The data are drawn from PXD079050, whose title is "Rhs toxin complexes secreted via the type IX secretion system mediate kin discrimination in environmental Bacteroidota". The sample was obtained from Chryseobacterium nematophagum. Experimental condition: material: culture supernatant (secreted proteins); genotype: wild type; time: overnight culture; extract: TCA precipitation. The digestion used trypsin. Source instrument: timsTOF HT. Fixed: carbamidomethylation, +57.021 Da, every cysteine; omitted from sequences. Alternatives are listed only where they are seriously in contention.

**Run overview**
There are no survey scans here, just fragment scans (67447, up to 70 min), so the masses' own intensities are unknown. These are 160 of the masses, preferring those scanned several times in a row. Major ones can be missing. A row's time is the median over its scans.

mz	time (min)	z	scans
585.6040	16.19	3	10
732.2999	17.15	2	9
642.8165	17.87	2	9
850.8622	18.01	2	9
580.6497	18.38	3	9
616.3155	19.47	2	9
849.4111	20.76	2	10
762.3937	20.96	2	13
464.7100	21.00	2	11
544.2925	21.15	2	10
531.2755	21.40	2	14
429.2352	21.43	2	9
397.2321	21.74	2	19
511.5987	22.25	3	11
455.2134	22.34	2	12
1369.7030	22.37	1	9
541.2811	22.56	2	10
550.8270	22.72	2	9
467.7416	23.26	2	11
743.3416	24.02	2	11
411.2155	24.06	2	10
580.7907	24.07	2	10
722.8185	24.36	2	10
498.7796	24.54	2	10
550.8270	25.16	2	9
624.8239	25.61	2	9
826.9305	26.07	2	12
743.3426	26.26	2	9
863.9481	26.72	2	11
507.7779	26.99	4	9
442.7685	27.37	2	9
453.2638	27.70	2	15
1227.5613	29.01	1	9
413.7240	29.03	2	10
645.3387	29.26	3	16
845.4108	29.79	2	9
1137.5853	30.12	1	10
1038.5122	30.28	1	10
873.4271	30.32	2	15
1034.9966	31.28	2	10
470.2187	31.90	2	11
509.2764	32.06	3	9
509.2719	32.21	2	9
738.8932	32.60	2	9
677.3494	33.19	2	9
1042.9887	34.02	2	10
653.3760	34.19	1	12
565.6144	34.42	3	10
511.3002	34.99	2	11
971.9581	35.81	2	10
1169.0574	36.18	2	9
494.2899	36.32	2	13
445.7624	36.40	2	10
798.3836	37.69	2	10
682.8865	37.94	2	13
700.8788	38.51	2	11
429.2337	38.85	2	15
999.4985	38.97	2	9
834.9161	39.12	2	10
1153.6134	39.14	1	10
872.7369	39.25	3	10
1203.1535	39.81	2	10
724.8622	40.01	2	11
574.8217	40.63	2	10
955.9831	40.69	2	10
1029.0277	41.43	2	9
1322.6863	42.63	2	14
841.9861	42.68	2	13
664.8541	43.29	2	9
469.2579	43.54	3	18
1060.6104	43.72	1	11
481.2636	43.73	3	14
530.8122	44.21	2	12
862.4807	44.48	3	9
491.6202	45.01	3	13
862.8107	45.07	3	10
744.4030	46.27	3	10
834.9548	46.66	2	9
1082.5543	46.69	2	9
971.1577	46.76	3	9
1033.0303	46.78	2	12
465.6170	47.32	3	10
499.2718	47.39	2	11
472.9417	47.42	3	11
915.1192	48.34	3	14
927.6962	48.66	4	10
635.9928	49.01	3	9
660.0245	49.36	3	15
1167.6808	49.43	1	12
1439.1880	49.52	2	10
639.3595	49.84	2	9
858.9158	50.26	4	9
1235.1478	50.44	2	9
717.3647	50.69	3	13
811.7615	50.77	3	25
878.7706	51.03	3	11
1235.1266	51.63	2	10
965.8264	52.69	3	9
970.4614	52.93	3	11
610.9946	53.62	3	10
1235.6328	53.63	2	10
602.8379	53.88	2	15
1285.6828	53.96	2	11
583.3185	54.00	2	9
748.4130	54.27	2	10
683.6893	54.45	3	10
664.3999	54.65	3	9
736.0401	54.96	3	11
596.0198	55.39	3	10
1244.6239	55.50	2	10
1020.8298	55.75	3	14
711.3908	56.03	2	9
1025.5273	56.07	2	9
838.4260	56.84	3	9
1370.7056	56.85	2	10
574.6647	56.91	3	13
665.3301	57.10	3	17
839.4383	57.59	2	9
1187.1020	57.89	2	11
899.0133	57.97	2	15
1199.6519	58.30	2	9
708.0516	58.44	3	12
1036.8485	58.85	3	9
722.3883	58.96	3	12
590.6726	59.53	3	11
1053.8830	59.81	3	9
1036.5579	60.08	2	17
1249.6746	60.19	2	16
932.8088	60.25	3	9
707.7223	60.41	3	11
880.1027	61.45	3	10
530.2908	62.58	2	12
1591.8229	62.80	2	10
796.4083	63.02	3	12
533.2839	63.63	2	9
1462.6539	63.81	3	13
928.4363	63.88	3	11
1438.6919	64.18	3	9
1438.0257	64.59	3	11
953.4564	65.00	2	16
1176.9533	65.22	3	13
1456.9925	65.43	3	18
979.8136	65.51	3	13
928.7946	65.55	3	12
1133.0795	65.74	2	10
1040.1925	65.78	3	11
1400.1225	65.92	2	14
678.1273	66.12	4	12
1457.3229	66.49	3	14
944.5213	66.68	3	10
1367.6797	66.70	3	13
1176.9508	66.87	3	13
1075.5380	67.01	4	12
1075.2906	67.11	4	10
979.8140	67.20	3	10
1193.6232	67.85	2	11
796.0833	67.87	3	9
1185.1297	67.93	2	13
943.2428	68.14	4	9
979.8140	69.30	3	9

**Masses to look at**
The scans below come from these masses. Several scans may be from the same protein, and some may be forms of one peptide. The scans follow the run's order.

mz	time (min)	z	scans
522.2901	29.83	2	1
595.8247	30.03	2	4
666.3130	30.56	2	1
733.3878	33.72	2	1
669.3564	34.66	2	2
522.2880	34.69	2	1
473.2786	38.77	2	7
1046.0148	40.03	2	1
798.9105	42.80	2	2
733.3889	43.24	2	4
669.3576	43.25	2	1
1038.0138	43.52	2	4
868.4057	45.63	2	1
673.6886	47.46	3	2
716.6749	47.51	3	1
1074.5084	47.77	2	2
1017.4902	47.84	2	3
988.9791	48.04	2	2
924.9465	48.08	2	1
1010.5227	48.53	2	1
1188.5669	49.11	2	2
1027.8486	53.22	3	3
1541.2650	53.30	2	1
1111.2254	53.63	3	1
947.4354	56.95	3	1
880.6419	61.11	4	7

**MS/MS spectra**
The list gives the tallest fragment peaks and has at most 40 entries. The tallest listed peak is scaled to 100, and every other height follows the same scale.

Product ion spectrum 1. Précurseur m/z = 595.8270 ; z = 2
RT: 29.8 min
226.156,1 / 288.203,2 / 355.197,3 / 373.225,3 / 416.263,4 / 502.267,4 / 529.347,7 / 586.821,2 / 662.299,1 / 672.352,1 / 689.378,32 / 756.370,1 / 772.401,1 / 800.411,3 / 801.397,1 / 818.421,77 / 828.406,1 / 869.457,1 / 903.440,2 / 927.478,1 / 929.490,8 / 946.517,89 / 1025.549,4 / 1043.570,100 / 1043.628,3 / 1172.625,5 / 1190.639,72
Best hit: FPKECLQIR - almost certain
From: DUF4377 domain-containing protein (D1632_13640, A0A3M7LC77)
Fragment ions:
- 288.203: y2
- 416.263: y3
- 529.347: y4
- 689.378: y5
- 818.421: y6
- 946.517: y7
- 1043.570: y8
- 373.225: b3
- 502.267: b4
- 662.299: b5
- 903.440: b7
- 672.352: y5-NH3
- 800.411: y6-H2O
- 801.397: y6-NH3
- 929.490: y7-NH3
- 586.821: parent-H2O(2+)
- 1190.639: parent
- 226.156: internal PK
- 355.197: internal PKE
- 756.370: internal PKECLQ

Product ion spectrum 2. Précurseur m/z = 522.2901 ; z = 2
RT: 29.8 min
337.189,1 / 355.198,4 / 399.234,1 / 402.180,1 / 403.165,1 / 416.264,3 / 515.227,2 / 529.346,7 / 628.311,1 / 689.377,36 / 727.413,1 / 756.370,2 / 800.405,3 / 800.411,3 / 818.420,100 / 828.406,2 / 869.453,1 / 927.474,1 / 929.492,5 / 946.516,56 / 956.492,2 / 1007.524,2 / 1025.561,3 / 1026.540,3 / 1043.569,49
Compared with scan 1, this peptide measures about 147.07 Da lighter. Recurring here: that scan's y3, y4, y5, y6 and y7. Moved by the same mass: scan 1's b4 to 355.198 (b3 here), b5 to 515.227 (b4 here), b7 to 756.370 (b6 here).
Best hit: PKECLQIR - almost certain
From: DUF4377 domain-containing protein (D1632_13640, A0A3M7LC77)
Fragment ions:
- 416.264: y3
- 529.346: y4
- 689.377: y5
- 818.420: y6
- 946.516: y7
- 355.198: b3
- 515.227: b4
- 628.311: b5
- 756.370: b6
- 869.453: b7
- 399.234: y3-NH3
- 800.411: y6-H2O
- 929.492: y7-NH3
- 337.189: b3-H2O
- 1043.569: parent
- 402.180: internal CLQ
- 403.165: internal ECL

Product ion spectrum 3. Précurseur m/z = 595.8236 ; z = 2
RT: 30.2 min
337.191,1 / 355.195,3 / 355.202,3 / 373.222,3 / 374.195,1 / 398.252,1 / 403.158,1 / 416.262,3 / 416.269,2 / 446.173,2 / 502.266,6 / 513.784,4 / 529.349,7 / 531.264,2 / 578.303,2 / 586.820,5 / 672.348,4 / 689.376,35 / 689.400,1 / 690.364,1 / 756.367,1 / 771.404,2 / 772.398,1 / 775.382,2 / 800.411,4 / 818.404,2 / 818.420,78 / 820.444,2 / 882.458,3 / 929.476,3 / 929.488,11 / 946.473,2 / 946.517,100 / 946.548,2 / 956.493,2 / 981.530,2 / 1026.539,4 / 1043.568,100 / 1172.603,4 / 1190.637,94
The same precursor as scan 1 and at about the same time. Recurring here: scan 1's b3, b4, y3, y4, y5, y6, y7 and y8.
Best hit: FPKECLQIR - almost certain
From: DUF4377 domain-containing protein (D1632_13640, A0A3M7LC77)
Fragment ions:
- 416.262: y3
- 529.349: y4
- 689.376: y5
- 818.420: y6
- 946.517: y7
- 1043.568: y8
- 373.222: b3
- 502.266: b4
- 775.382: b6
- 398.252: y3-H2O
- 672.348: y5-NH3
- 800.411: y6-H2O
- 929.488: y7-NH3
- 1026.539: y8-NH3
- 586.820: parent-H2O(2+)
- 1190.637: parent
- 355.195: internal PKE
- 531.264: internal KECL
- 756.367: internal PKECLQ

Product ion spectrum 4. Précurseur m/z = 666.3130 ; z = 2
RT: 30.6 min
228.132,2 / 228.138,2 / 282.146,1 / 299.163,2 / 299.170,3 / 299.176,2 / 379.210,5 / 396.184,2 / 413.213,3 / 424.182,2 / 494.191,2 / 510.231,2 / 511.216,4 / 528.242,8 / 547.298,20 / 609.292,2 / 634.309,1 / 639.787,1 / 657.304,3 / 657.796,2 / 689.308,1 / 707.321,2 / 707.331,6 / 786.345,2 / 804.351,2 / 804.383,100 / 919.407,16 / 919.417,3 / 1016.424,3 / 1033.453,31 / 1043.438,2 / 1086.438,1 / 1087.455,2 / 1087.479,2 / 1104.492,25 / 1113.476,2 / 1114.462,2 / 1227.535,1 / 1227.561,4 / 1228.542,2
Best hit: NLANDPCPAGFR - almost certain
From: Fibrobacter succinogenes major paralogous domain-containing protein (D1632_15985, A0A3M7L8I5)
Fragment ions:
- 379.210: y3
- 547.298: y5
- 707.331: y6
- 804.383: y7
- 919.407: y8
- 1033.453: y9
- 1104.492: y10
- 609.292: y11(2+)
- 228.132: b2
- 299.170: b3
- 413.213: b4
- 528.242: b5
- 1016.424: y9-NH3
- 1087.455: y10-NH3
- 282.146: b3-NH3
- 396.184: b4-NH3
- 510.231: b5-H2O
- 511.216: b5-NH3
- 657.304: parent-H2O(2+)
- 657.796: parent-NH3(2+)

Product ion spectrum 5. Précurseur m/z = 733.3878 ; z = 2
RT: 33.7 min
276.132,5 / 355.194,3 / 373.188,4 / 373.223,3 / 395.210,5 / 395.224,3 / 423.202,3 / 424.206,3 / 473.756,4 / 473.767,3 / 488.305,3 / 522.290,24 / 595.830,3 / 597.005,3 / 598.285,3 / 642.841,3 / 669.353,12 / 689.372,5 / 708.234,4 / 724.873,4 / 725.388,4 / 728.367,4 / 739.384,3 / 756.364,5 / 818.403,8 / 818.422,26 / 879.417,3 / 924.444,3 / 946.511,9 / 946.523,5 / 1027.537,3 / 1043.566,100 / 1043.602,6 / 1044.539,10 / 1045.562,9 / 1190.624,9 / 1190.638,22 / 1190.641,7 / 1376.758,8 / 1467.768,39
Compared with scan 1, this peptide measures about 275.12 Da heavier. The peaks in common include that scan's y5, y6, y7 and y8.
Best hit: GAFFPKECLQIR - almost certain
From: DUF4377 domain-containing protein (D1632_13640, A0A3M7LC77)
Fragment ions:
- 689.372: y5
- 818.422: y6
- 946.511: y7
- 473.756: y7(2+)
- 1043.566: y8
- 522.290: y8(2+)
- 1190.638: y9
- 595.830: y9(2+)
- 669.353: y10(2+)
- 276.132: b3
- 423.202: b4
- 395.210: a4
- 724.873: parent-NH3(2+)
- 355.194: internal PKE
- 373.223: internal FPK
- 756.364: internal PKECLQ

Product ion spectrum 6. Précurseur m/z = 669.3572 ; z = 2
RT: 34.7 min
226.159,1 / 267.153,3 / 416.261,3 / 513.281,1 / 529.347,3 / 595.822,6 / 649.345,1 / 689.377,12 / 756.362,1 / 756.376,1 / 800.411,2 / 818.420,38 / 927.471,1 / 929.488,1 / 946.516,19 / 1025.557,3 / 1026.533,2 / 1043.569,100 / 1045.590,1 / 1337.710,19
Relative to scan 5, the neutral mass is about 128.06 Da lighter. Recurring here: that scan's y5, y6, y7, y8 and y9(2+).
Best hit: FFPKECLQIR - almost certain
From: DUF4377 domain-containing protein (D1632_13640, A0A3M7LC77)
Fragment ions:
- 416.261: y3
- 529.347: y4
- 689.377: y5
- 818.420: y6
- 946.516: y7
- 1043.569: y8
- 595.822: y9(2+)
- 800.411: y6-H2O
- 929.488: y7-NH3
- 1025.557: y8-H2O
- 1026.533: y8-NH3
- 513.281: y8-H2O(2+)
- 267.153: a2
- 1337.710: parent
- 756.376: internal PKECLQ

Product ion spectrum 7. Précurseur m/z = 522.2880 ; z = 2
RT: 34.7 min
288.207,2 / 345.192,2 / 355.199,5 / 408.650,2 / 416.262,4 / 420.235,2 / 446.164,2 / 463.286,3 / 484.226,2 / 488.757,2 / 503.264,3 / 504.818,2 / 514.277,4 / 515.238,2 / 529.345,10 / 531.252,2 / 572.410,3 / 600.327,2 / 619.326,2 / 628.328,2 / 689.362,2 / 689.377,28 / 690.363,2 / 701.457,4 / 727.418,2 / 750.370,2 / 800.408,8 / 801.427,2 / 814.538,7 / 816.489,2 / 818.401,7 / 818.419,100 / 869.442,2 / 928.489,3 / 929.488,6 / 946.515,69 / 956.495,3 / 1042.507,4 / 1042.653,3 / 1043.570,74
The same precursor as scan 2, but 5 min later. Recurring here: scan 2's b3, y3, y4, y5, y6 and y7.
Best hit: PKECLQIR - almost certain
From: DUF4377 domain-containing protein (D1632_13640, A0A3M7LC77)
Fragment ions:
- 288.207: y2
- 416.262: y3
- 529.345: y4
- 689.377: y5
- 345.192: y5(2+)
- 818.419: y6
- 946.515: y7
- 355.199: b3
- 800.408: y6-H2O
- 929.488: y7-NH3
- 1043.570: parent

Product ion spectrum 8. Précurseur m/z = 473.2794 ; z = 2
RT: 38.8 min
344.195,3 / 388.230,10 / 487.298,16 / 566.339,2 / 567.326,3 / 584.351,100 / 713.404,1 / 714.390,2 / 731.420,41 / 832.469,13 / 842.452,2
Best hit: LTFPVGGVR - almost certain
From: Fibrobacter succinogenes major paralogous domain-containing protein (D1632_15985, A0A3M7L8I5)
Fragment ions:
- 388.230: y4
- 487.298: y5
- 584.351: y6
- 731.420: y7
- 832.469: y8
- 567.326: y6-NH3
- 714.390: y7-NH3
- 344.195: b3-H2O

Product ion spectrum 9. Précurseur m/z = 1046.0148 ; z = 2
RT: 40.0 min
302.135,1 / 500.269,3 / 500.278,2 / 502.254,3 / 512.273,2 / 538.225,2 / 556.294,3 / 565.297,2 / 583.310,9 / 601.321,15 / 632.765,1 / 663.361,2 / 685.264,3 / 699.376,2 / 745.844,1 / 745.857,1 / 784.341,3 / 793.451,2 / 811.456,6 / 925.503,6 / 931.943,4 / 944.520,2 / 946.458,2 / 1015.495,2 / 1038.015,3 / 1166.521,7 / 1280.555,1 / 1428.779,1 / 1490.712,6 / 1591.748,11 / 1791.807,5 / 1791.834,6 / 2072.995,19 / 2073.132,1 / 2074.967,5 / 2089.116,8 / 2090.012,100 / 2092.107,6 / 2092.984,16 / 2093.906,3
Best hit: TVVAETPINPGEVVM[+15.9949]CGSSK - highly likely
From: Fibrobacter succinogenes major paralogous domain-containing protein (D1632_15985, A0A3M7L8I5)
Fragment ions:
- 538.225: y5
- 685.264: y6
- 784.341: y7
- 1166.521: y11
- 1280.555: y12
- 1490.712: y14
- 745.857: y14(2+)
- 1591.748: y15
- 1791.834: y17
- 500.269: b5
- 601.321: b6
- 811.456: b8
- 925.503: b9
- 583.310: b6-H2O
- 793.451: b8-H2O
- 302.135: internal AET

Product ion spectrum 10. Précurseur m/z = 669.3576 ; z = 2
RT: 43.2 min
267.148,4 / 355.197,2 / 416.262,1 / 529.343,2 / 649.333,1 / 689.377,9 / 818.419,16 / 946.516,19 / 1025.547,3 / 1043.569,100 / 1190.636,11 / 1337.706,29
Same precursor as scan 6, but 9 min later. Recurring here: scan 6's y3, y4, y5, y6, y7 and y8.
Best hit: FFPKECLQIR - almost certain
From: DUF4377 domain-containing protein (D1632_13640, A0A3M7LC77)
Fragment ions:
- 416.262: y3
- 529.343: y4
- 689.377: y5
- 818.419: y6
- 946.516: y7
- 1043.569: y8
- 1190.636: y9
- 649.333: b5
- 267.148: a2
- 1337.706: parent
- 355.197: internal PKE

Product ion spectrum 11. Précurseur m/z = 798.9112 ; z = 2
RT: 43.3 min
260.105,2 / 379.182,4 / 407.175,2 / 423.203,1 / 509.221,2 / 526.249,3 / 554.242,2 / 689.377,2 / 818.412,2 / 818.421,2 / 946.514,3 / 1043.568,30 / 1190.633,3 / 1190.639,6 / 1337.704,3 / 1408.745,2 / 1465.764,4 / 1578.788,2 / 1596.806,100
Relative to scan 5, the neutral mass is about 131.05 Da heavier. Shared peaks include that scan's y5, y6, y7, y8 and y9. Shifted by that mass: that scan's b3 to 407.175 (b4 here), b4 to 554.242 (b5 here).
Best hit: MGAFFPKECLQIR - almost certain
From: DUF4377 domain-containing protein (D1632_13640, A0A3M7LC77)
Fragment ions:
- 689.377: y5
- 818.421: y6
- 946.514: y7
- 1043.568: y8
- 1190.633: y9
- 1337.704: y10
- 1408.745: y11
- 1465.764: y12
- 260.105: b3
- 407.175: b4
- 554.242: b5
- 379.182: a4
- 526.249: a5
- 1596.806: parent
- 423.203: internal GAFF

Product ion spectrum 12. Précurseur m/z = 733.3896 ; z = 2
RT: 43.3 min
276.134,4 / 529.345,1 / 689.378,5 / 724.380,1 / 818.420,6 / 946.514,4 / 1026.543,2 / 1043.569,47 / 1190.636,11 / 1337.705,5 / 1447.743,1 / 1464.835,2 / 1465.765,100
Same precursor as scan 5, but 10 min later. The peaks in common include that scan's b3, y5, y6, y7, y8 and y9.
Best hit: GAFFPKECLQIR - almost certain
From: DUF4377 domain-containing protein (D1632_13640, A0A3M7LC77)
Fragment ions:
- 529.345: y4
- 689.378: y5
- 818.420: y6
- 946.514: y7
- 1043.569: y8
- 1190.636: y9
- 1337.705: y10
- 276.134: b3
- 1026.543: y8-NH3
- 724.380: parent-H2O(2+)
- 1465.765: parent

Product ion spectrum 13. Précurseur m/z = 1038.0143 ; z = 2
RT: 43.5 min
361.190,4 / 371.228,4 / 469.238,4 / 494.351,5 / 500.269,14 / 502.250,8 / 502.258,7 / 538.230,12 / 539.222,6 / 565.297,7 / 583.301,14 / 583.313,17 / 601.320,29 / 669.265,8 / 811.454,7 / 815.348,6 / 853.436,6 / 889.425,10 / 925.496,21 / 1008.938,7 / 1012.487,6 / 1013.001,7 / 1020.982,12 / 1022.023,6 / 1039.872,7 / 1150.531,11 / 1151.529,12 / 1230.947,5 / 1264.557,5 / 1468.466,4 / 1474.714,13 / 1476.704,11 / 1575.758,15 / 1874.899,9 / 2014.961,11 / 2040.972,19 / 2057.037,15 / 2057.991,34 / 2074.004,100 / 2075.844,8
Against scan 9, this peptide measures about 16.00 Da lighter. The peaks in common include scan 9's b5, b6, b8, b9 and y5. Moved by the same mass: scan 9's y6 to 669.265, y11 to 1150.531, y12 to 1264.557, y14 to 1474.714, y15 to 1575.758.
Best hit: TVVAETPINPGEVVMCGSSK - highly likely
From: Fibrobacter succinogenes major paralogous domain-containing protein (D1632_15985, A0A3M7L8I5)
Fragment ions:
- 538.230: y5
- 669.265: y6
- 1150.531: y11
- 1264.557: y12
- 1474.714: y14
- 1575.758: y15
- 1874.899: y18
- 371.228: b4
- 500.269: b5
- 601.320: b6
- 811.454: b8
- 925.496: b9
- 583.313: b6-H2O
- 1151.529: y11+i

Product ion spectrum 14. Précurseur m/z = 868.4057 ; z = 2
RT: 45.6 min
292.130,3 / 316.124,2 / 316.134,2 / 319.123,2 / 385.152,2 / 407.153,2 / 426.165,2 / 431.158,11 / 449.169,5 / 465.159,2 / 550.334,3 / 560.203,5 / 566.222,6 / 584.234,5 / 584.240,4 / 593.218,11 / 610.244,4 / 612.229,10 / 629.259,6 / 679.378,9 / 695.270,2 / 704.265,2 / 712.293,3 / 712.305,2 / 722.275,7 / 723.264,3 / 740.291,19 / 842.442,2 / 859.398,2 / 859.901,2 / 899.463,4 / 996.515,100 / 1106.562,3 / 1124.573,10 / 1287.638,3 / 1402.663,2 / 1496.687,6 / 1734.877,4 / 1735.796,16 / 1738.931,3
Best hit: EGFDYQPGYEYVLR - almost certain
From: DUF4377 domain-containing protein (D1632_13640, A0A3M7LC77)
Fragment ions:
- 550.334: y4
- 679.378: y5
- 842.442: y6
- 899.463: y7
- 996.515: y8
- 1124.573: y9
- 1287.638: y10
- 1402.663: y11
- 449.169: b4
- 612.229: b5
- 740.291: b6
- 1106.562: y9-H2O
- 431.158: b4-H2O
- 722.275: b6-H2O
- 723.264: b6-NH3
- 584.234: a5
- 712.293: a6
- 859.398: parent-H2O(2+)
- 1735.796: parent
- 292.130: internal YQ
- 407.153: internal DYQ
- 426.165: internal FDY
- 859.901: parent-H2O(2+)+i

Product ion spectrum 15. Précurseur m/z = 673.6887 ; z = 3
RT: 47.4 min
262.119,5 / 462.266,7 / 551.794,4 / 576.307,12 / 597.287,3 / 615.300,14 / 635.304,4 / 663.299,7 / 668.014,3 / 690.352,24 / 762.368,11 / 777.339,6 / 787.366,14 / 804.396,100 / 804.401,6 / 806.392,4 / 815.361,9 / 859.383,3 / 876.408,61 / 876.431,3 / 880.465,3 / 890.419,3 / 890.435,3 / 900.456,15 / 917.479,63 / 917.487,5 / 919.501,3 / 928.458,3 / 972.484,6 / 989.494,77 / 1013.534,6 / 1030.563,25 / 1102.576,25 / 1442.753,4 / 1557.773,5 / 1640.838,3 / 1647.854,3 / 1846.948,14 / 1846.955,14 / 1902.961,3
Best hit: VPTSTEFNILINNNTVSR - almost certain
From: Fibrobacter succinogenes major paralogous domain-containing protein (D1632_15985, A0A3M7L8I5)
Fragment ions:
- 462.266: y4
- 576.307: y5
- 690.352: y6
- 804.396: y7
- 917.479: y8
- 1030.563: y9
- 615.300: b6
- 762.368: b7
- 876.408: b8
- 989.494: b9
- 1102.576: b10
- 787.366: y7-NH3
- 900.456: y8-NH3
- 1013.534: y9-NH3
- 1902.961: y17-NH3
- 597.287: b6-H2O
- 859.383: b8-NH3
- 1640.838: b15-H2O
- 668.014: parent-NH3(3+)
- 262.119: internal FN
- 663.299: internal PTSTEF

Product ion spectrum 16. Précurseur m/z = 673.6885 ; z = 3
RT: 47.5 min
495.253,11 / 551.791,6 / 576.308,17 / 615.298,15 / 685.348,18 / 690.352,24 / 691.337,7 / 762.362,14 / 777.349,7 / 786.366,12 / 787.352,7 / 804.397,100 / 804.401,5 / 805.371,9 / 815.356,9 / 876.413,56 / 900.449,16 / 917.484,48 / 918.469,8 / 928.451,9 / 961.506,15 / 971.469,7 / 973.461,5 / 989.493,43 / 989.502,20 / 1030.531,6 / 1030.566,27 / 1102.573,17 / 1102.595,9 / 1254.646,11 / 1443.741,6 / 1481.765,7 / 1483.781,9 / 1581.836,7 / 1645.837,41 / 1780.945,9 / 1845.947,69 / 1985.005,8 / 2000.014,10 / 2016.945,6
Same precursor as scan 15 and at about the same time. Shared peaks include that scan's b8, b9, b10, y5, y6, y7, y8 and y9.
Best hit: VPTSTEFNILINNNTVSR - highly likely
From: Fibrobacter succinogenes major paralogous domain-containing protein (D1632_15985, A0A3M7L8I5)
Fragment ions:
- 576.308: y5
- 690.352: y6
- 804.397: y7
- 917.484: y8
- 1030.566: y9
- 615.298: b6
- 762.362: b7
- 876.413: b8
- 989.493: b9
- 1102.573: b10
- 1443.741: b13
- 900.449: y8-NH3
- 971.469: b9-H2O

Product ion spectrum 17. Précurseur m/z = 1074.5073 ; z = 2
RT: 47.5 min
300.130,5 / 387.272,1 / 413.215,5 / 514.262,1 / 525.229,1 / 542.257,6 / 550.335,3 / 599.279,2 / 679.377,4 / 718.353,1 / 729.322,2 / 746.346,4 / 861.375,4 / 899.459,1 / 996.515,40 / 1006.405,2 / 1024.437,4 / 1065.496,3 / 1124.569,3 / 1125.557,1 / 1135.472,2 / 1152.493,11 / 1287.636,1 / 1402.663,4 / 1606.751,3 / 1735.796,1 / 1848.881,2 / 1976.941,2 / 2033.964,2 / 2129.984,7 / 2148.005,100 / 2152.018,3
Against scan 14, the neutral mass is about 412.20 Da heavier. The peaks in common include scan 14's y4, y5, y7, y8, y9, y10 and y11. Shifted by that mass: scan 14's b4 to 861.375 (b8 here), b5 to 1024.437 (b9 here), b6 to 1152.493 (b10 here).
Best hit: NGQIEGFDYQPGYEYVLR - almost certain
From: DUF4377 domain-containing protein (D1632_13640, A0A3M7LC77)
Fragment ions:
- 387.272: y3
- 550.335: y4
- 679.377: y5
- 899.459: y7
- 996.515: y8
- 1124.569: y9
- 1287.636: y10
- 1402.663: y11
- 1606.751: y13
- 1735.796: y14
- 1848.881: y15
- 1976.941: y16
- 2033.964: y17
- 300.130: b3
- 413.215: b4
- 542.257: b5
- 599.279: b6
- 746.346: b7
- 861.375: b8
- 1024.437: b9
- 1152.493: b10
- 525.229: b5-NH3
- 729.322: b7-NH3
- 1135.472: b10-NH3
- 514.262: a5
- 718.353: a7
- 1065.496: parent-H2O(2+)
- 2148.005: parent

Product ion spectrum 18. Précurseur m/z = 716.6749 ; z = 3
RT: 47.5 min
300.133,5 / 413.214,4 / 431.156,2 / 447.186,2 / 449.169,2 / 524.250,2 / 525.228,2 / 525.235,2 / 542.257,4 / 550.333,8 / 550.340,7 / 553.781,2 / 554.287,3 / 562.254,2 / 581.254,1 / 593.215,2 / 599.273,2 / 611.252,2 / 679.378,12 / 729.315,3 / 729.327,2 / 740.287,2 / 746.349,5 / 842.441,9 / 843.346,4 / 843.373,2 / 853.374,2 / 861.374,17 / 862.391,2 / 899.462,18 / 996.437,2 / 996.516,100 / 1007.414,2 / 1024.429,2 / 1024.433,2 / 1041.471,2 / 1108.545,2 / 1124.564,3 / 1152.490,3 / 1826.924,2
Same neutral mass as scan 17, at another charge and at about the same time. Recurring here: that scan's b8, b9, b10, y4, y5, y7, y8 and y9.
Best hit: NGQIEGFDYQPGYEYVLR - almost certain
From: DUF4377 domain-containing protein (D1632_13640, A0A3M7LC77)
Fragment ions:
- 550.333: y4
- 679.378: y5
- 842.441: y6
- 899.462: y7
- 996.516: y8
- 1124.564: y9
- 300.133: b3
- 413.214: b4
- 542.257: b5
- 599.273: b6
- 746.349: b7
- 861.374: b8
- 1024.433: b9
- 1152.490: b10
- 553.781: y9-H2O(2+)
- 524.250: b5-H2O
- 525.228: b5-NH3
- 729.315: b7-NH3
- 843.373: b8-H2O
- 1007.414: b9-NH3
- 996.437: a9
- 447.186: internal PGYE
- 449.169: internal EGFD

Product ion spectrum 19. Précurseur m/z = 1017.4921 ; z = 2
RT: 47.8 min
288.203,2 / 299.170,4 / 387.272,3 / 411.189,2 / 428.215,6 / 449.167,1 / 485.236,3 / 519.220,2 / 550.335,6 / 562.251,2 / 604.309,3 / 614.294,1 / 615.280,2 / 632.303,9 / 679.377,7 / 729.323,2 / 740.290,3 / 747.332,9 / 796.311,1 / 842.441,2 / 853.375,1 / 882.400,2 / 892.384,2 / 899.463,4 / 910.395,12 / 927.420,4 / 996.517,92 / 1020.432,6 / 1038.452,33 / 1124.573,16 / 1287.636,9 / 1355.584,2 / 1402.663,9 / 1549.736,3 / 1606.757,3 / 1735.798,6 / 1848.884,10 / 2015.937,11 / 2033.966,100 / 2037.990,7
Compared with scan 17, this peptide measures about 114.03 Da lighter. The peaks in common include scan 17's y7, y8, y9, y10, y11, y13, y14 and y15. Shifted by that mass: that scan's b5 to 428.215 (b4 here), b7 to 632.303 (b6 here), b8 to 747.332 (b7 here), b9 to 910.395 (b8 here), b10 to 1038.452 (b9 here).
Best hit: GQIEGFDYQPGYEYVLR - almost certain
From: DUF4377 domain-containing protein (D1632_13640, A0A3M7LC77)
Fragment ions:
- 288.203: y2
- 387.272: y3
- 550.335: y4
- 679.377: y5
- 842.441: y6
- 899.463: y7
- 996.517: y8
- 1124.573: y9
- 1287.636: y10
- 1402.663: y11
- 1549.736: y12
- 1606.757: y13
- 1735.798: y14
- 1848.884: y15
- 299.170: b3
- 428.215: b4
- 485.236: b5
- 632.303: b6
- 747.332: b7
- 910.395: b8
- 1038.452: b9
- 1355.584: b12
- 411.189: b4-NH3
- 614.294: b6-H2O
- 615.280: b6-NH3
- 729.323: b7-H2O
- 892.384: b8-H2O
- 604.309: a6
- 882.400: a8
- 2033.966: parent
- 449.167: internal EGFD

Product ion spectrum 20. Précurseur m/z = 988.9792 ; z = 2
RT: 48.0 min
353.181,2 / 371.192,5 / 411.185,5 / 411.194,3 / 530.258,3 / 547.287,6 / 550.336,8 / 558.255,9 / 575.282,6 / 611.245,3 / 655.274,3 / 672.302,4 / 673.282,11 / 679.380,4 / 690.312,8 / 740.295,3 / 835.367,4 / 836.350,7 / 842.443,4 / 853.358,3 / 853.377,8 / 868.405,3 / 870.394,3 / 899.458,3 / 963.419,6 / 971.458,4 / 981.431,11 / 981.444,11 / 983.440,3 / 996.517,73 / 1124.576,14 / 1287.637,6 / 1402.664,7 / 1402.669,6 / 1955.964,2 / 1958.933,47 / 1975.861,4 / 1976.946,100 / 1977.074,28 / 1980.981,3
Compared with scan 19, this peptide measures about 57.03 Da lighter. Recurring here: that scan's y4, y5, y6, y7, y8, y9, y10 and y11. Moved by the same mass: scan 19's b4 to 371.192 (b3 here), b6 to 575.282 (b5 here), b7 to 690.312 (b6 here), b8 to 853.377 (b7 here), b9 to 981.431 (b8 here).
Best hit: QIEGFDYQPGYEYVLR - almost certain
From: DUF4377 domain-containing protein (D1632_13640, A0A3M7LC77)
Fragment ions:
- 550.336: y4
- 679.380: y5
- 842.443: y6
- 899.458: y7
- 996.517: y8
- 1124.576: y9
- 1287.637: y10
- 1402.664: y11
- 868.405: y14(2+)
- 371.192: b3
- 575.282: b5
- 690.312: b6
- 853.377: b7
- 981.431: b8
- 353.181: b3-H2O
- 411.185: b4-NH3
- 558.255: b5-NH3
- 672.302: b6-H2O
- 673.282: b6-NH3
- 835.367: b7-H2O
- 836.350: b7-NH3
- 963.419: b8-H2O
- 547.287: a5
- 1976.946: parent

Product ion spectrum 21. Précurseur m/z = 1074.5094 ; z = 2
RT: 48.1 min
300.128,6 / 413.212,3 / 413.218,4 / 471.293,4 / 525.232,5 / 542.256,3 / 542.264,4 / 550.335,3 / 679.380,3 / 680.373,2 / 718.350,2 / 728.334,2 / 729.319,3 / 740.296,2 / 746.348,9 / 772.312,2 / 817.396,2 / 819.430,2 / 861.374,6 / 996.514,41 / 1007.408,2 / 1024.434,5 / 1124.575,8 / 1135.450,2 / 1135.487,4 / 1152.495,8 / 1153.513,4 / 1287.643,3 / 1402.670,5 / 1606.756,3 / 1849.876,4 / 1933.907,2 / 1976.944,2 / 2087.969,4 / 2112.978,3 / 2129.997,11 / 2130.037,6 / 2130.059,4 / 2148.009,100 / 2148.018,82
Same neutral mass as scan 18, at another charge. Recurring here: scan 18's b7, b8, b9, b10, y4, y5, y8 and y9.
Best hit: NGQIEGFDYQPGYEYVLR - almost certain
From: DUF4377 domain-containing protein (D1632_13640, A0A3M7LC77)
Fragment ions:
- 550.335: y4
- 679.380: y5
- 996.514: y8
- 1124.575: y9
- 1287.643: y10
- 1402.670: y11
- 1606.756: y13
- 1976.944: y16
- 300.128: b3
- 413.212: b4
- 542.256: b5
- 746.348: b7
- 861.374: b8
- 1024.434: b9
- 1152.495: b10
- 525.232: b5-NH3
- 728.334: b7-H2O
- 729.319: b7-NH3
- 1007.408: b9-NH3
- 718.350: a7
- 2148.009: parent

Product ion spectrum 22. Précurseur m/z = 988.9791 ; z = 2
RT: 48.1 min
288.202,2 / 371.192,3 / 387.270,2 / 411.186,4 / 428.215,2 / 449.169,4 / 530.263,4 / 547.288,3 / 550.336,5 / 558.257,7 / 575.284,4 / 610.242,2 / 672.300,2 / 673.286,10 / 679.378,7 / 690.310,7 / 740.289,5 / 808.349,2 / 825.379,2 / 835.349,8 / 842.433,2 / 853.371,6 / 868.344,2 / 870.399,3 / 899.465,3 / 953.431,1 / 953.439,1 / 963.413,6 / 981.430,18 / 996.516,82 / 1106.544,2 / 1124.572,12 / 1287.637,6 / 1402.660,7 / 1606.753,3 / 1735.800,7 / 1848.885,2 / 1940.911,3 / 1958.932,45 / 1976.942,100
The same precursor as scan 20 and at about the same time. Recurring here: scan 20's y4, y5, y6, y7, y8, y9, y10 and y11.
Best hit: QIEGFDYQPGYEYVLR - almost certain
From: DUF4377 domain-containing protein (D1632_13640, A0A3M7LC77)
Fragment ions:
- 288.202: y2
- 387.270: y3
- 550.336: y4
- 679.378: y5
- 842.433: y6
- 899.465: y7
- 996.516: y8
- 1124.572: y9
- 1287.637: y10
- 1402.660: y11
- 1606.753: y13
- 1735.800: y14
- 1848.885: y15
- 371.192: b3
- 428.215: b4
- 575.284: b5
- 690.310: b6
- 853.371: b7
- 981.430: b8
- 411.186: b4-NH3
- 558.257: b5-NH3
- 672.300: b6-H2O
- 673.286: b6-NH3
- 963.413: b8-H2O
- 547.288: a5
- 825.379: a7
- 953.439: a8
- 1976.942: parent
- 449.169: internal EGFD

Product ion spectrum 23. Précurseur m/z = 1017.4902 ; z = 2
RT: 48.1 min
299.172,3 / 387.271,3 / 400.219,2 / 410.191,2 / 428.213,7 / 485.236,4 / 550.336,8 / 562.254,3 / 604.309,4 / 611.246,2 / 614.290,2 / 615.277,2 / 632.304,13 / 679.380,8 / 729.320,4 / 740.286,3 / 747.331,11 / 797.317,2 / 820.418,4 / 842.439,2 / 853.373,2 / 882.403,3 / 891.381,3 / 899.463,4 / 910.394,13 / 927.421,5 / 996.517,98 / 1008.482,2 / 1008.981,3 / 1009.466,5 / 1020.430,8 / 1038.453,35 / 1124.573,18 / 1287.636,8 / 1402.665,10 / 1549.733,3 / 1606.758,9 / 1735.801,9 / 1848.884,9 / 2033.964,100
Same precursor as scan 19 and at about the same time. Shared peaks include that scan's y8, y9, y10, y11, y12, y13, y14 and y15.
Best hit: GQIEGFDYQPGYEYVLR - almost certain
From: DUF4377 domain-containing protein (D1632_13640, A0A3M7LC77)
Fragment ions:
- 387.271: y3
- 550.336: y4
- 679.380: y5
- 842.439: y6
- 899.463: y7
- 996.517: y8
- 1124.573: y9
- 1287.636: y10
- 1402.665: y11
- 1549.733: y12
- 1606.758: y13
- 1735.801: y14
- 1848.884: y15
- 299.172: b3
- 428.213: b4
- 485.236: b5
- 632.304: b6
- 747.331: b7
- 910.394: b8
- 1038.453: b9
- 614.290: b6-H2O
- 615.277: b6-NH3
- 729.320: b7-H2O
- 400.219: a4
- 604.309: a6
- 882.403: a8
- 1008.482: parent-H2O(2+)
- 2033.964: parent
- 1008.981: parent-H2O(2+)+i

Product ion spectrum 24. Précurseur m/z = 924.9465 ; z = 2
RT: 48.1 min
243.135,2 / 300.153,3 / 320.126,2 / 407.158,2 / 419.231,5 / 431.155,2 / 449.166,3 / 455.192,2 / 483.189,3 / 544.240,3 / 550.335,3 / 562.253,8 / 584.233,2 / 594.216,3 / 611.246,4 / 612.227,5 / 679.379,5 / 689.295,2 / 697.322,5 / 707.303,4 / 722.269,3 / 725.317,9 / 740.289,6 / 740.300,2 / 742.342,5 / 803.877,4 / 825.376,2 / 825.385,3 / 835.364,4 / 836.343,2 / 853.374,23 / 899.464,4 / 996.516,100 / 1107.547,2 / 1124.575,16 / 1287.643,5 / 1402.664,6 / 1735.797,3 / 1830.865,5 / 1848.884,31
Compared with scan 14, this peptide measures about 113.08 Da heavier. Shared peaks include that scan's y4, y5, y7, y8, y9, y10 and y11. Shifted by that mass: scan 14's b4 to 562.253 (b5 here), b5 to 725.317 (b6 here), b6 to 853.374 (b7 here).
Best hit: IEGFDYQPGYEYVLR - almost certain
From: DUF4377 domain-containing protein (D1632_13640, A0A3M7LC77)
Fragment ions:
- 550.335: y4
- 679.379: y5
- 899.464: y7
- 996.516: y8
- 1124.575: y9
- 1287.643: y10
- 1402.664: y11
- 803.877: y13(2+)
- 1735.797: y14
- 243.135: b2
- 300.153: b3
- 562.253: b5
- 725.317: b6
- 853.374: b7
- 1107.547: y9-NH3
- 544.240: b5-H2O
- 707.303: b6-H2O
- 835.364: b7-H2O
- 836.343: b7-NH3
- 697.322: a6
- 825.376: a7
- 1848.884: parent
- 320.126: internal GFD
- 407.158: internal DYQ
- 449.166: internal EGFD
- 483.189: internal GFDY

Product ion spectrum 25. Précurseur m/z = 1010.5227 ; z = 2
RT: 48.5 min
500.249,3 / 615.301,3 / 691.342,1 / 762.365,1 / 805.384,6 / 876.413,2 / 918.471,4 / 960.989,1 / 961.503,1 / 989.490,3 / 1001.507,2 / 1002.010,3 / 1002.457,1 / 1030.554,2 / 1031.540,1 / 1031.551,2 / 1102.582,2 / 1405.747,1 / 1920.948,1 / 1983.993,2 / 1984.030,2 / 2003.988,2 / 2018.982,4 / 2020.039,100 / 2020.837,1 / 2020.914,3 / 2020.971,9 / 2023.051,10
Best hit: VPTSTEFNILINN[+0.9840]NTVSR - about even; alternatively VPTSTEFNILINNN[+0.9840]TVSR - about even
The peaks do not settle the modification site.
From: Fibrobacter succinogenes major paralogous domain-containing protein (D1632_15985, A0A3M7L8I5)
Fragment ions under the best match:
- 691.342: y6
- 805.384: y7
- 918.471: y8
- 1031.551: y9
- 1405.747: y12
- 960.989: y17(2+)
- 615.301: b6
- 762.365: b7
- 876.413: b8
- 989.490: b9
- 1102.582: b10
- 961.503: a9
- 1002.010: parent-NH3(2+)
- 2020.039: parent

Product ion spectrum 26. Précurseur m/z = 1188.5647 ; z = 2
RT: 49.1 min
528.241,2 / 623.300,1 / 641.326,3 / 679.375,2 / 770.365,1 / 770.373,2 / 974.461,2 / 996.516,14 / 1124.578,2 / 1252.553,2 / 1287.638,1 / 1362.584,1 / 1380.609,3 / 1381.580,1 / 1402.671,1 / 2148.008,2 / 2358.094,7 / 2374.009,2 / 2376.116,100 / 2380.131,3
Relative to scan 21, the neutral mass is about 228.11 Da heavier. The peaks in common include that scan's y5, y8, y9, y10 and y11. Moved by the same mass: scan 21's b3 to 528.241 (b5 here), b4 to 641.326 (b6 here), b5 to 770.365 (b7 here), b7 to 974.461 (b9 here), b9 to 1252.553 (b11 here).
Best hit: IDNGQIEGFDYQPGYEYVLR - highly likely
From: DUF4377 domain-containing protein (D1632_13640, A0A3M7LC77)
Fragment ions:
- 679.375: y5
- 996.516: y8
- 1124.578: y9
- 1287.638: y10
- 1402.671: y11
- 2148.008: y18
- 528.241: b5
- 641.326: b6
- 770.365: b7
- 974.461: b9
- 1252.553: b11
- 1380.609: b12
- 2376.116: parent

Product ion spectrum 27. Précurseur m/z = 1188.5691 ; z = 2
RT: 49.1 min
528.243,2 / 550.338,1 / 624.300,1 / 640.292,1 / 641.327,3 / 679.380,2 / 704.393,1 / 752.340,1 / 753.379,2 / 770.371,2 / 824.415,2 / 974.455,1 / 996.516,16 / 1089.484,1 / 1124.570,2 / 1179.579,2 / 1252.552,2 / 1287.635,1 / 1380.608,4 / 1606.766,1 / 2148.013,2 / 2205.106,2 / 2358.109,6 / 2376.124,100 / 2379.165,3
Same precursor as scan 26 and at about the same time. The peaks in common include that scan's b9, b11, b12, y5, y8, y9, y10 and y18.
Best hit: IDNGQIEGFDYQPGYEYVLR - almost certain
From: DUF4377 domain-containing protein (D1632_13640, A0A3M7LC77)
Fragment ions:
- 550.338: y4
- 679.380: y5
- 996.516: y8
- 1124.570: y9
- 1287.635: y10
- 1606.766: y13
- 2148.013: y18
- 528.243: b5
- 641.327: b6
- 770.371: b7
- 974.455: b9
- 1089.484: b10
- 1252.552: b11
- 1380.608: b12
- 624.300: b6-NH3
- 2376.124: parent

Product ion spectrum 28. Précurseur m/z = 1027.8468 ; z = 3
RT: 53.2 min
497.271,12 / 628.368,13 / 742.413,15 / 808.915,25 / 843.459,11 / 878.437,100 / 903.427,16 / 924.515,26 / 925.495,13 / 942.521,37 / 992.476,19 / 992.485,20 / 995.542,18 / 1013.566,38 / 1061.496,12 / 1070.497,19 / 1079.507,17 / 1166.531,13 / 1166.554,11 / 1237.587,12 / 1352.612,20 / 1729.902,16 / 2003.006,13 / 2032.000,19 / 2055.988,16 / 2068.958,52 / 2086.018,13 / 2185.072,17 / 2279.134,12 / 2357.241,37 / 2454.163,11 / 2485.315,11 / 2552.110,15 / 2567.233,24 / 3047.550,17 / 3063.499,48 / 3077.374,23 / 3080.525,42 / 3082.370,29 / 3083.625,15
Best hit: ISNSILNTVAPNSSAFIDASSNPEYNLSR - highly likely
From: Fibrobacter succinogenes major paralogous domain-containing protein (D1632_15985, A0A3M7L8I5)
Fragment ions:
- 878.437: y7
- 992.476: y8
- 1079.507: y9
- 1166.554: y10
- 1237.587: y11
- 1352.612: y12
- 2068.958: y19
- 1070.497: y20(2+)
- 2454.163: y23
- 2567.233: y24
- 628.368: b6
- 742.413: b7
- 843.459: b8
- 942.521: b9
- 1013.566: b10
- 1729.902: b17
- 2003.006: b20
- 1061.496: y9-H2O
- 497.271: b5-H2O
- 924.515: b9-H2O
- 925.495: b9-NH3
- 995.542: b10-H2O

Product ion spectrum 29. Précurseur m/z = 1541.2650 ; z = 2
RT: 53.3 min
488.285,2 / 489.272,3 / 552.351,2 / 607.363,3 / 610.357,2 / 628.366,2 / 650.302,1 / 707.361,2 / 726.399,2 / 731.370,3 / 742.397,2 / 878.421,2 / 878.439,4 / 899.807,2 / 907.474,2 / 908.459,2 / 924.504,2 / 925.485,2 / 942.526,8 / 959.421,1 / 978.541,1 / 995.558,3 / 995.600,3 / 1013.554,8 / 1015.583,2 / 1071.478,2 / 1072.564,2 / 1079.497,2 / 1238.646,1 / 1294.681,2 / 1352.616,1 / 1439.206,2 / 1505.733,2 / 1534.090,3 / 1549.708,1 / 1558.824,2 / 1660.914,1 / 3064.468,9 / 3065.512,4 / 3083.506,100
The same neutral mass as scan 28, in a different charge state and at about the same time. Shared peaks include scan 28's b6, b7, b9, b10, y7, y9 and y12.
Best hit: ISNSILNTVAPNSSAFIDASSNPEYNLSR - highly likely
From: Fibrobacter succinogenes major paralogous domain-containing protein (D1632_15985, A0A3M7L8I5)
Fragment ions:
- 489.272: y4
- 878.439: y7
- 1079.497: y9
- 1352.616: y12
- 628.366: b6
- 742.397: b7
- 942.526: b9
- 1013.554: b10
- 610.357: b6-H2O
- 924.504: b9-H2O
- 925.485: b9-NH3
- 995.558: b10-H2O
- 1294.681: b13-NH3

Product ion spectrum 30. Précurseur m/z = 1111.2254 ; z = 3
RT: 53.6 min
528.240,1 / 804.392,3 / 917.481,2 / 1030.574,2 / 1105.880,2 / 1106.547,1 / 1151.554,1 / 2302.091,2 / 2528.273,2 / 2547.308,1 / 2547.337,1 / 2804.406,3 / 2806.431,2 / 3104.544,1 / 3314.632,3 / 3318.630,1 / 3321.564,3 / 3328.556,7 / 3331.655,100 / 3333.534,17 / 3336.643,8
Compared with scan 15, the neutral mass is about 1312.61 Da heavier. The peaks in common include scan 15's y7, y8 and y9. Shifted by that mass: that scan's b9 to 2302.091 (b21 here).
Best hit: NLANDPCPAGFRVPTSTEFNILINNNTVSR - about even
From: Fibrobacter succinogenes major paralogous domain-containing protein (D1632_15985, A0A3M7L8I5), if the peptide is right
Fragment ions:
- 804.392: y7
- 917.481: y8
- 1030.574: y9
- 2547.337: y23
- 2804.406: y25
- 3104.544: y28
- 528.240: b5
- 2302.091: b21
- 1151.554: b21(2+)
- 2528.273: b23
- 3331.655: parent

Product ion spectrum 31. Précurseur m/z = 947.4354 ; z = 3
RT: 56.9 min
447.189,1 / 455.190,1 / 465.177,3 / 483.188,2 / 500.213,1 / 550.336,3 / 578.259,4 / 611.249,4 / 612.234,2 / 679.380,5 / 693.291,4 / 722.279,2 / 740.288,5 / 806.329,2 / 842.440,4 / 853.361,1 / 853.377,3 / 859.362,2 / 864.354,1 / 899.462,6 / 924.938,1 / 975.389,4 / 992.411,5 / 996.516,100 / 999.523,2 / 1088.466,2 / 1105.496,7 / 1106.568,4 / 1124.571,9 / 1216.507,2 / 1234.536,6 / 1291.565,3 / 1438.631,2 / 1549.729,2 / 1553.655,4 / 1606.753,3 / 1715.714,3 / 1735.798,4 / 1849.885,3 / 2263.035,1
Relative to scan 27, this peptide measures about 464.16 Da heavier. The peaks in common include that scan's y4, y5, y8, y9 and y13. Shifted by that mass: that scan's b5 to 992.411 (b8 here), b6 to 1105.496 (b9 here), b7 to 1234.536 (b10 here), b9 to 1438.631 (b12 here), b10 to 1553.655 (b13 here).
Best hit: WDYIDNGQIEGFDYQPGYEYVLR - almost certain
From: DUF4377 domain-containing protein (D1632_13640, A0A3M7LC77)
Fragment ions:
- 550.336: y4
- 679.380: y5
- 842.440: y6
- 899.462: y7
- 996.516: y8
- 1124.571: y9
- 1549.729: y12
- 1606.753: y13
- 1735.798: y14
- 924.938: y15(2+)
- 2263.035: y19
- 465.177: b3
- 578.259: b4
- 693.291: b5
- 864.354: b7
- 992.411: b8
- 1105.496: b9
- 1234.536: b10
- 1291.565: b11
- 1438.631: b12
- 1553.655: b13
- 1106.568: y9-H2O
- 975.389: b8-NH3
- 1088.466: b9-NH3
- 447.189: internal PGYE
- 483.188: internal GFDY

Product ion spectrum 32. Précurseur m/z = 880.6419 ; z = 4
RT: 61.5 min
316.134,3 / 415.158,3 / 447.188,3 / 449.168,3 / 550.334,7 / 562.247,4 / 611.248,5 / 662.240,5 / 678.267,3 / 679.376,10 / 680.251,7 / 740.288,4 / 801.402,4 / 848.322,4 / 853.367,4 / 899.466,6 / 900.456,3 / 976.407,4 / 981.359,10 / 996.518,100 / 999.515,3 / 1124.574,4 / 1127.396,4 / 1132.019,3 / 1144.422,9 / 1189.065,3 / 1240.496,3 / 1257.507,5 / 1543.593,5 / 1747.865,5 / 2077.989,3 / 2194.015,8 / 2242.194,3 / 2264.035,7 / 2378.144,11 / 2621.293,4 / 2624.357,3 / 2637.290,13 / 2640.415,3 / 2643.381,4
Compared with scan 31, the neutral mass is about 679.25 Da heavier. The peaks in common include scan 31's y4, y5, y7, y8 and y9. Moved by the same mass: that scan's b3 to 1144.422 (b9 here), b4 to 1257.507 (b10 here), b7 to 1543.593 (b13 here).
Best hit: ESFSNDWDYIDNGQIEGFDYQPGYEYVLR - highly likely
From: DUF4377 domain-containing protein (D1632_13640, A0A3M7LC77)
Fragment ions:
- 550.334: y4
- 679.376: y5
- 899.466: y7
- 996.518: y8
- 1124.574: y9
- 1132.019: y19(2+)
- 680.251: b6
- 981.359: b8
- 1144.422: b9
- 1257.507: b10
- 1543.593: b13
- 662.240: b6-H2O
- 848.322: b7-H2O
- 1127.396: b9-NH3
- 415.158: internal DNGQ
- 447.188: internal PGYE
- 449.168: internal EGFD

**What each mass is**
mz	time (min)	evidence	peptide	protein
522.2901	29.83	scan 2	PKECLQIR	DUF4377 domain-containing protein (A0A3M7LC77)
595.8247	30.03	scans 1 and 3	FPKECLQIR	DUF4377 domain-containing protein (A0A3M7LC77)
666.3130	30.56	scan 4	NLANDPCPAGFR	Fibrobacter succinogenes major paralogous domain-containing protein (A0A3M7L8I5)
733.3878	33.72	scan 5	GAFFPKECLQIR	DUF4377 domain-containing protein (A0A3M7LC77)
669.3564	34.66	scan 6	FFPKECLQIR	DUF4377 domain-containing protein (A0A3M7LC77)
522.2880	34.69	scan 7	PKECLQIR	DUF4377 domain-containing protein (A0A3M7LC77)
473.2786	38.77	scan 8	LTFPVGGVR	Fibrobacter succinogenes major paralogous domain-containing protein (A0A3M7L8I5)
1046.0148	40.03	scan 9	TVVAETPINPGEVVM[+15.9949]CGSSK	Fibrobacter succinogenes major paralogous domain-containing protein (A0A3M7L8I5)
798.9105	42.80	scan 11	MGAFFPKECLQIR	DUF4377 domain-containing protein (A0A3M7LC77)
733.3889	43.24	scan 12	GAFFPKECLQIR	DUF4377 domain-containing protein (A0A3M7LC77)
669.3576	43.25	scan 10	FFPKECLQIR	DUF4377 domain-containing protein (A0A3M7LC77)
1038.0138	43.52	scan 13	TVVAETPINPGEVVMCGSSK	Fibrobacter succinogenes major paralogous domain-containing protein (A0A3M7L8I5)
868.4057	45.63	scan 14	EGFDYQPGYEYVLR	DUF4377 domain-containing protein (A0A3M7LC77)
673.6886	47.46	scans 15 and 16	VPTSTEFNILINNNTVSR	Fibrobacter succinogenes major paralogous domain-containing protein (A0A3M7L8I5)
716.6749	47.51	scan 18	NGQIEGFDYQPGYEYVLR	DUF4377 domain-containing protein (A0A3M7LC77)
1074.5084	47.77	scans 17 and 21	NGQIEGFDYQPGYEYVLR	DUF4377 domain-containing protein (A0A3M7LC77)
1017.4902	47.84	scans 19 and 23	GQIEGFDYQPGYEYVLR	DUF4377 domain-containing protein (A0A3M7LC77)
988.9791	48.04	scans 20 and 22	QIEGFDYQPGYEYVLR	DUF4377 domain-containing protein (A0A3M7LC77)
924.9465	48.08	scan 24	IEGFDYQPGYEYVLR	DUF4377 domain-containing protein (A0A3M7LC77)
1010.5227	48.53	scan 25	VPTSTEFNILINN[+0.9840]NTVSR (site uncertain)	Fibrobacter succinogenes major paralogous domain-containing protein (A0A3M7L8I5)
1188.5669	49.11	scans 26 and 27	IDNGQIEGFDYQPGYEYVLR	DUF4377 domain-containing protein (A0A3M7LC77)
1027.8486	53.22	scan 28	ISNSILNTVAPNSSAFIDASSNPEYNLSR	Fibrobacter succinogenes major paralogous domain-containing protein (A0A3M7L8I5)
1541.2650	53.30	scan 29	ISNSILNTVAPNSSAFIDASSNPEYNLSR	Fibrobacter succinogenes major paralogous domain-containing protein (A0A3M7L8I5)
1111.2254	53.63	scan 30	NLANDPCPAGFRVPTSTEFNILINNNTVSR (uncertain)	Fibrobacter succinogenes major paralogous domain-containing protein (A0A3M7L8I5), if the peptide is right
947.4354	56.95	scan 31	WDYIDNGQIEGFDYQPGYEYVLR	DUF4377 domain-containing protein (A0A3M7LC77)
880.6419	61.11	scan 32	ESFSNDWDYIDNGQIEGFDYQPGYEYVLR	DUF4377 domain-containing protein (A0A3M7LC77)

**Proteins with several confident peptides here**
- Scans 1, 2, 3, 5, 6, 7, 10, 11, 12, 14, 17, 18, 19, 20, 21, 22, 23, 24, 26, 27, 31 and 32: 13 peptides of DUF4377 domain-containing protein (D1632_13640, A0A3M7LC77). These scans cover residues 1-42 of its 71 residues.
- Scans 4, 8, 9, 13, 15, 16, 25, 28 and 29: 5 peptides of Fibrobacter succinogenes major paralogous domain-containing protein (D1632_15985, A0A3M7L8I5). These scans cover residues 30-58, 355-374, 442-471 and 500-508 of its 570 residues. Scan 30 may belong here too.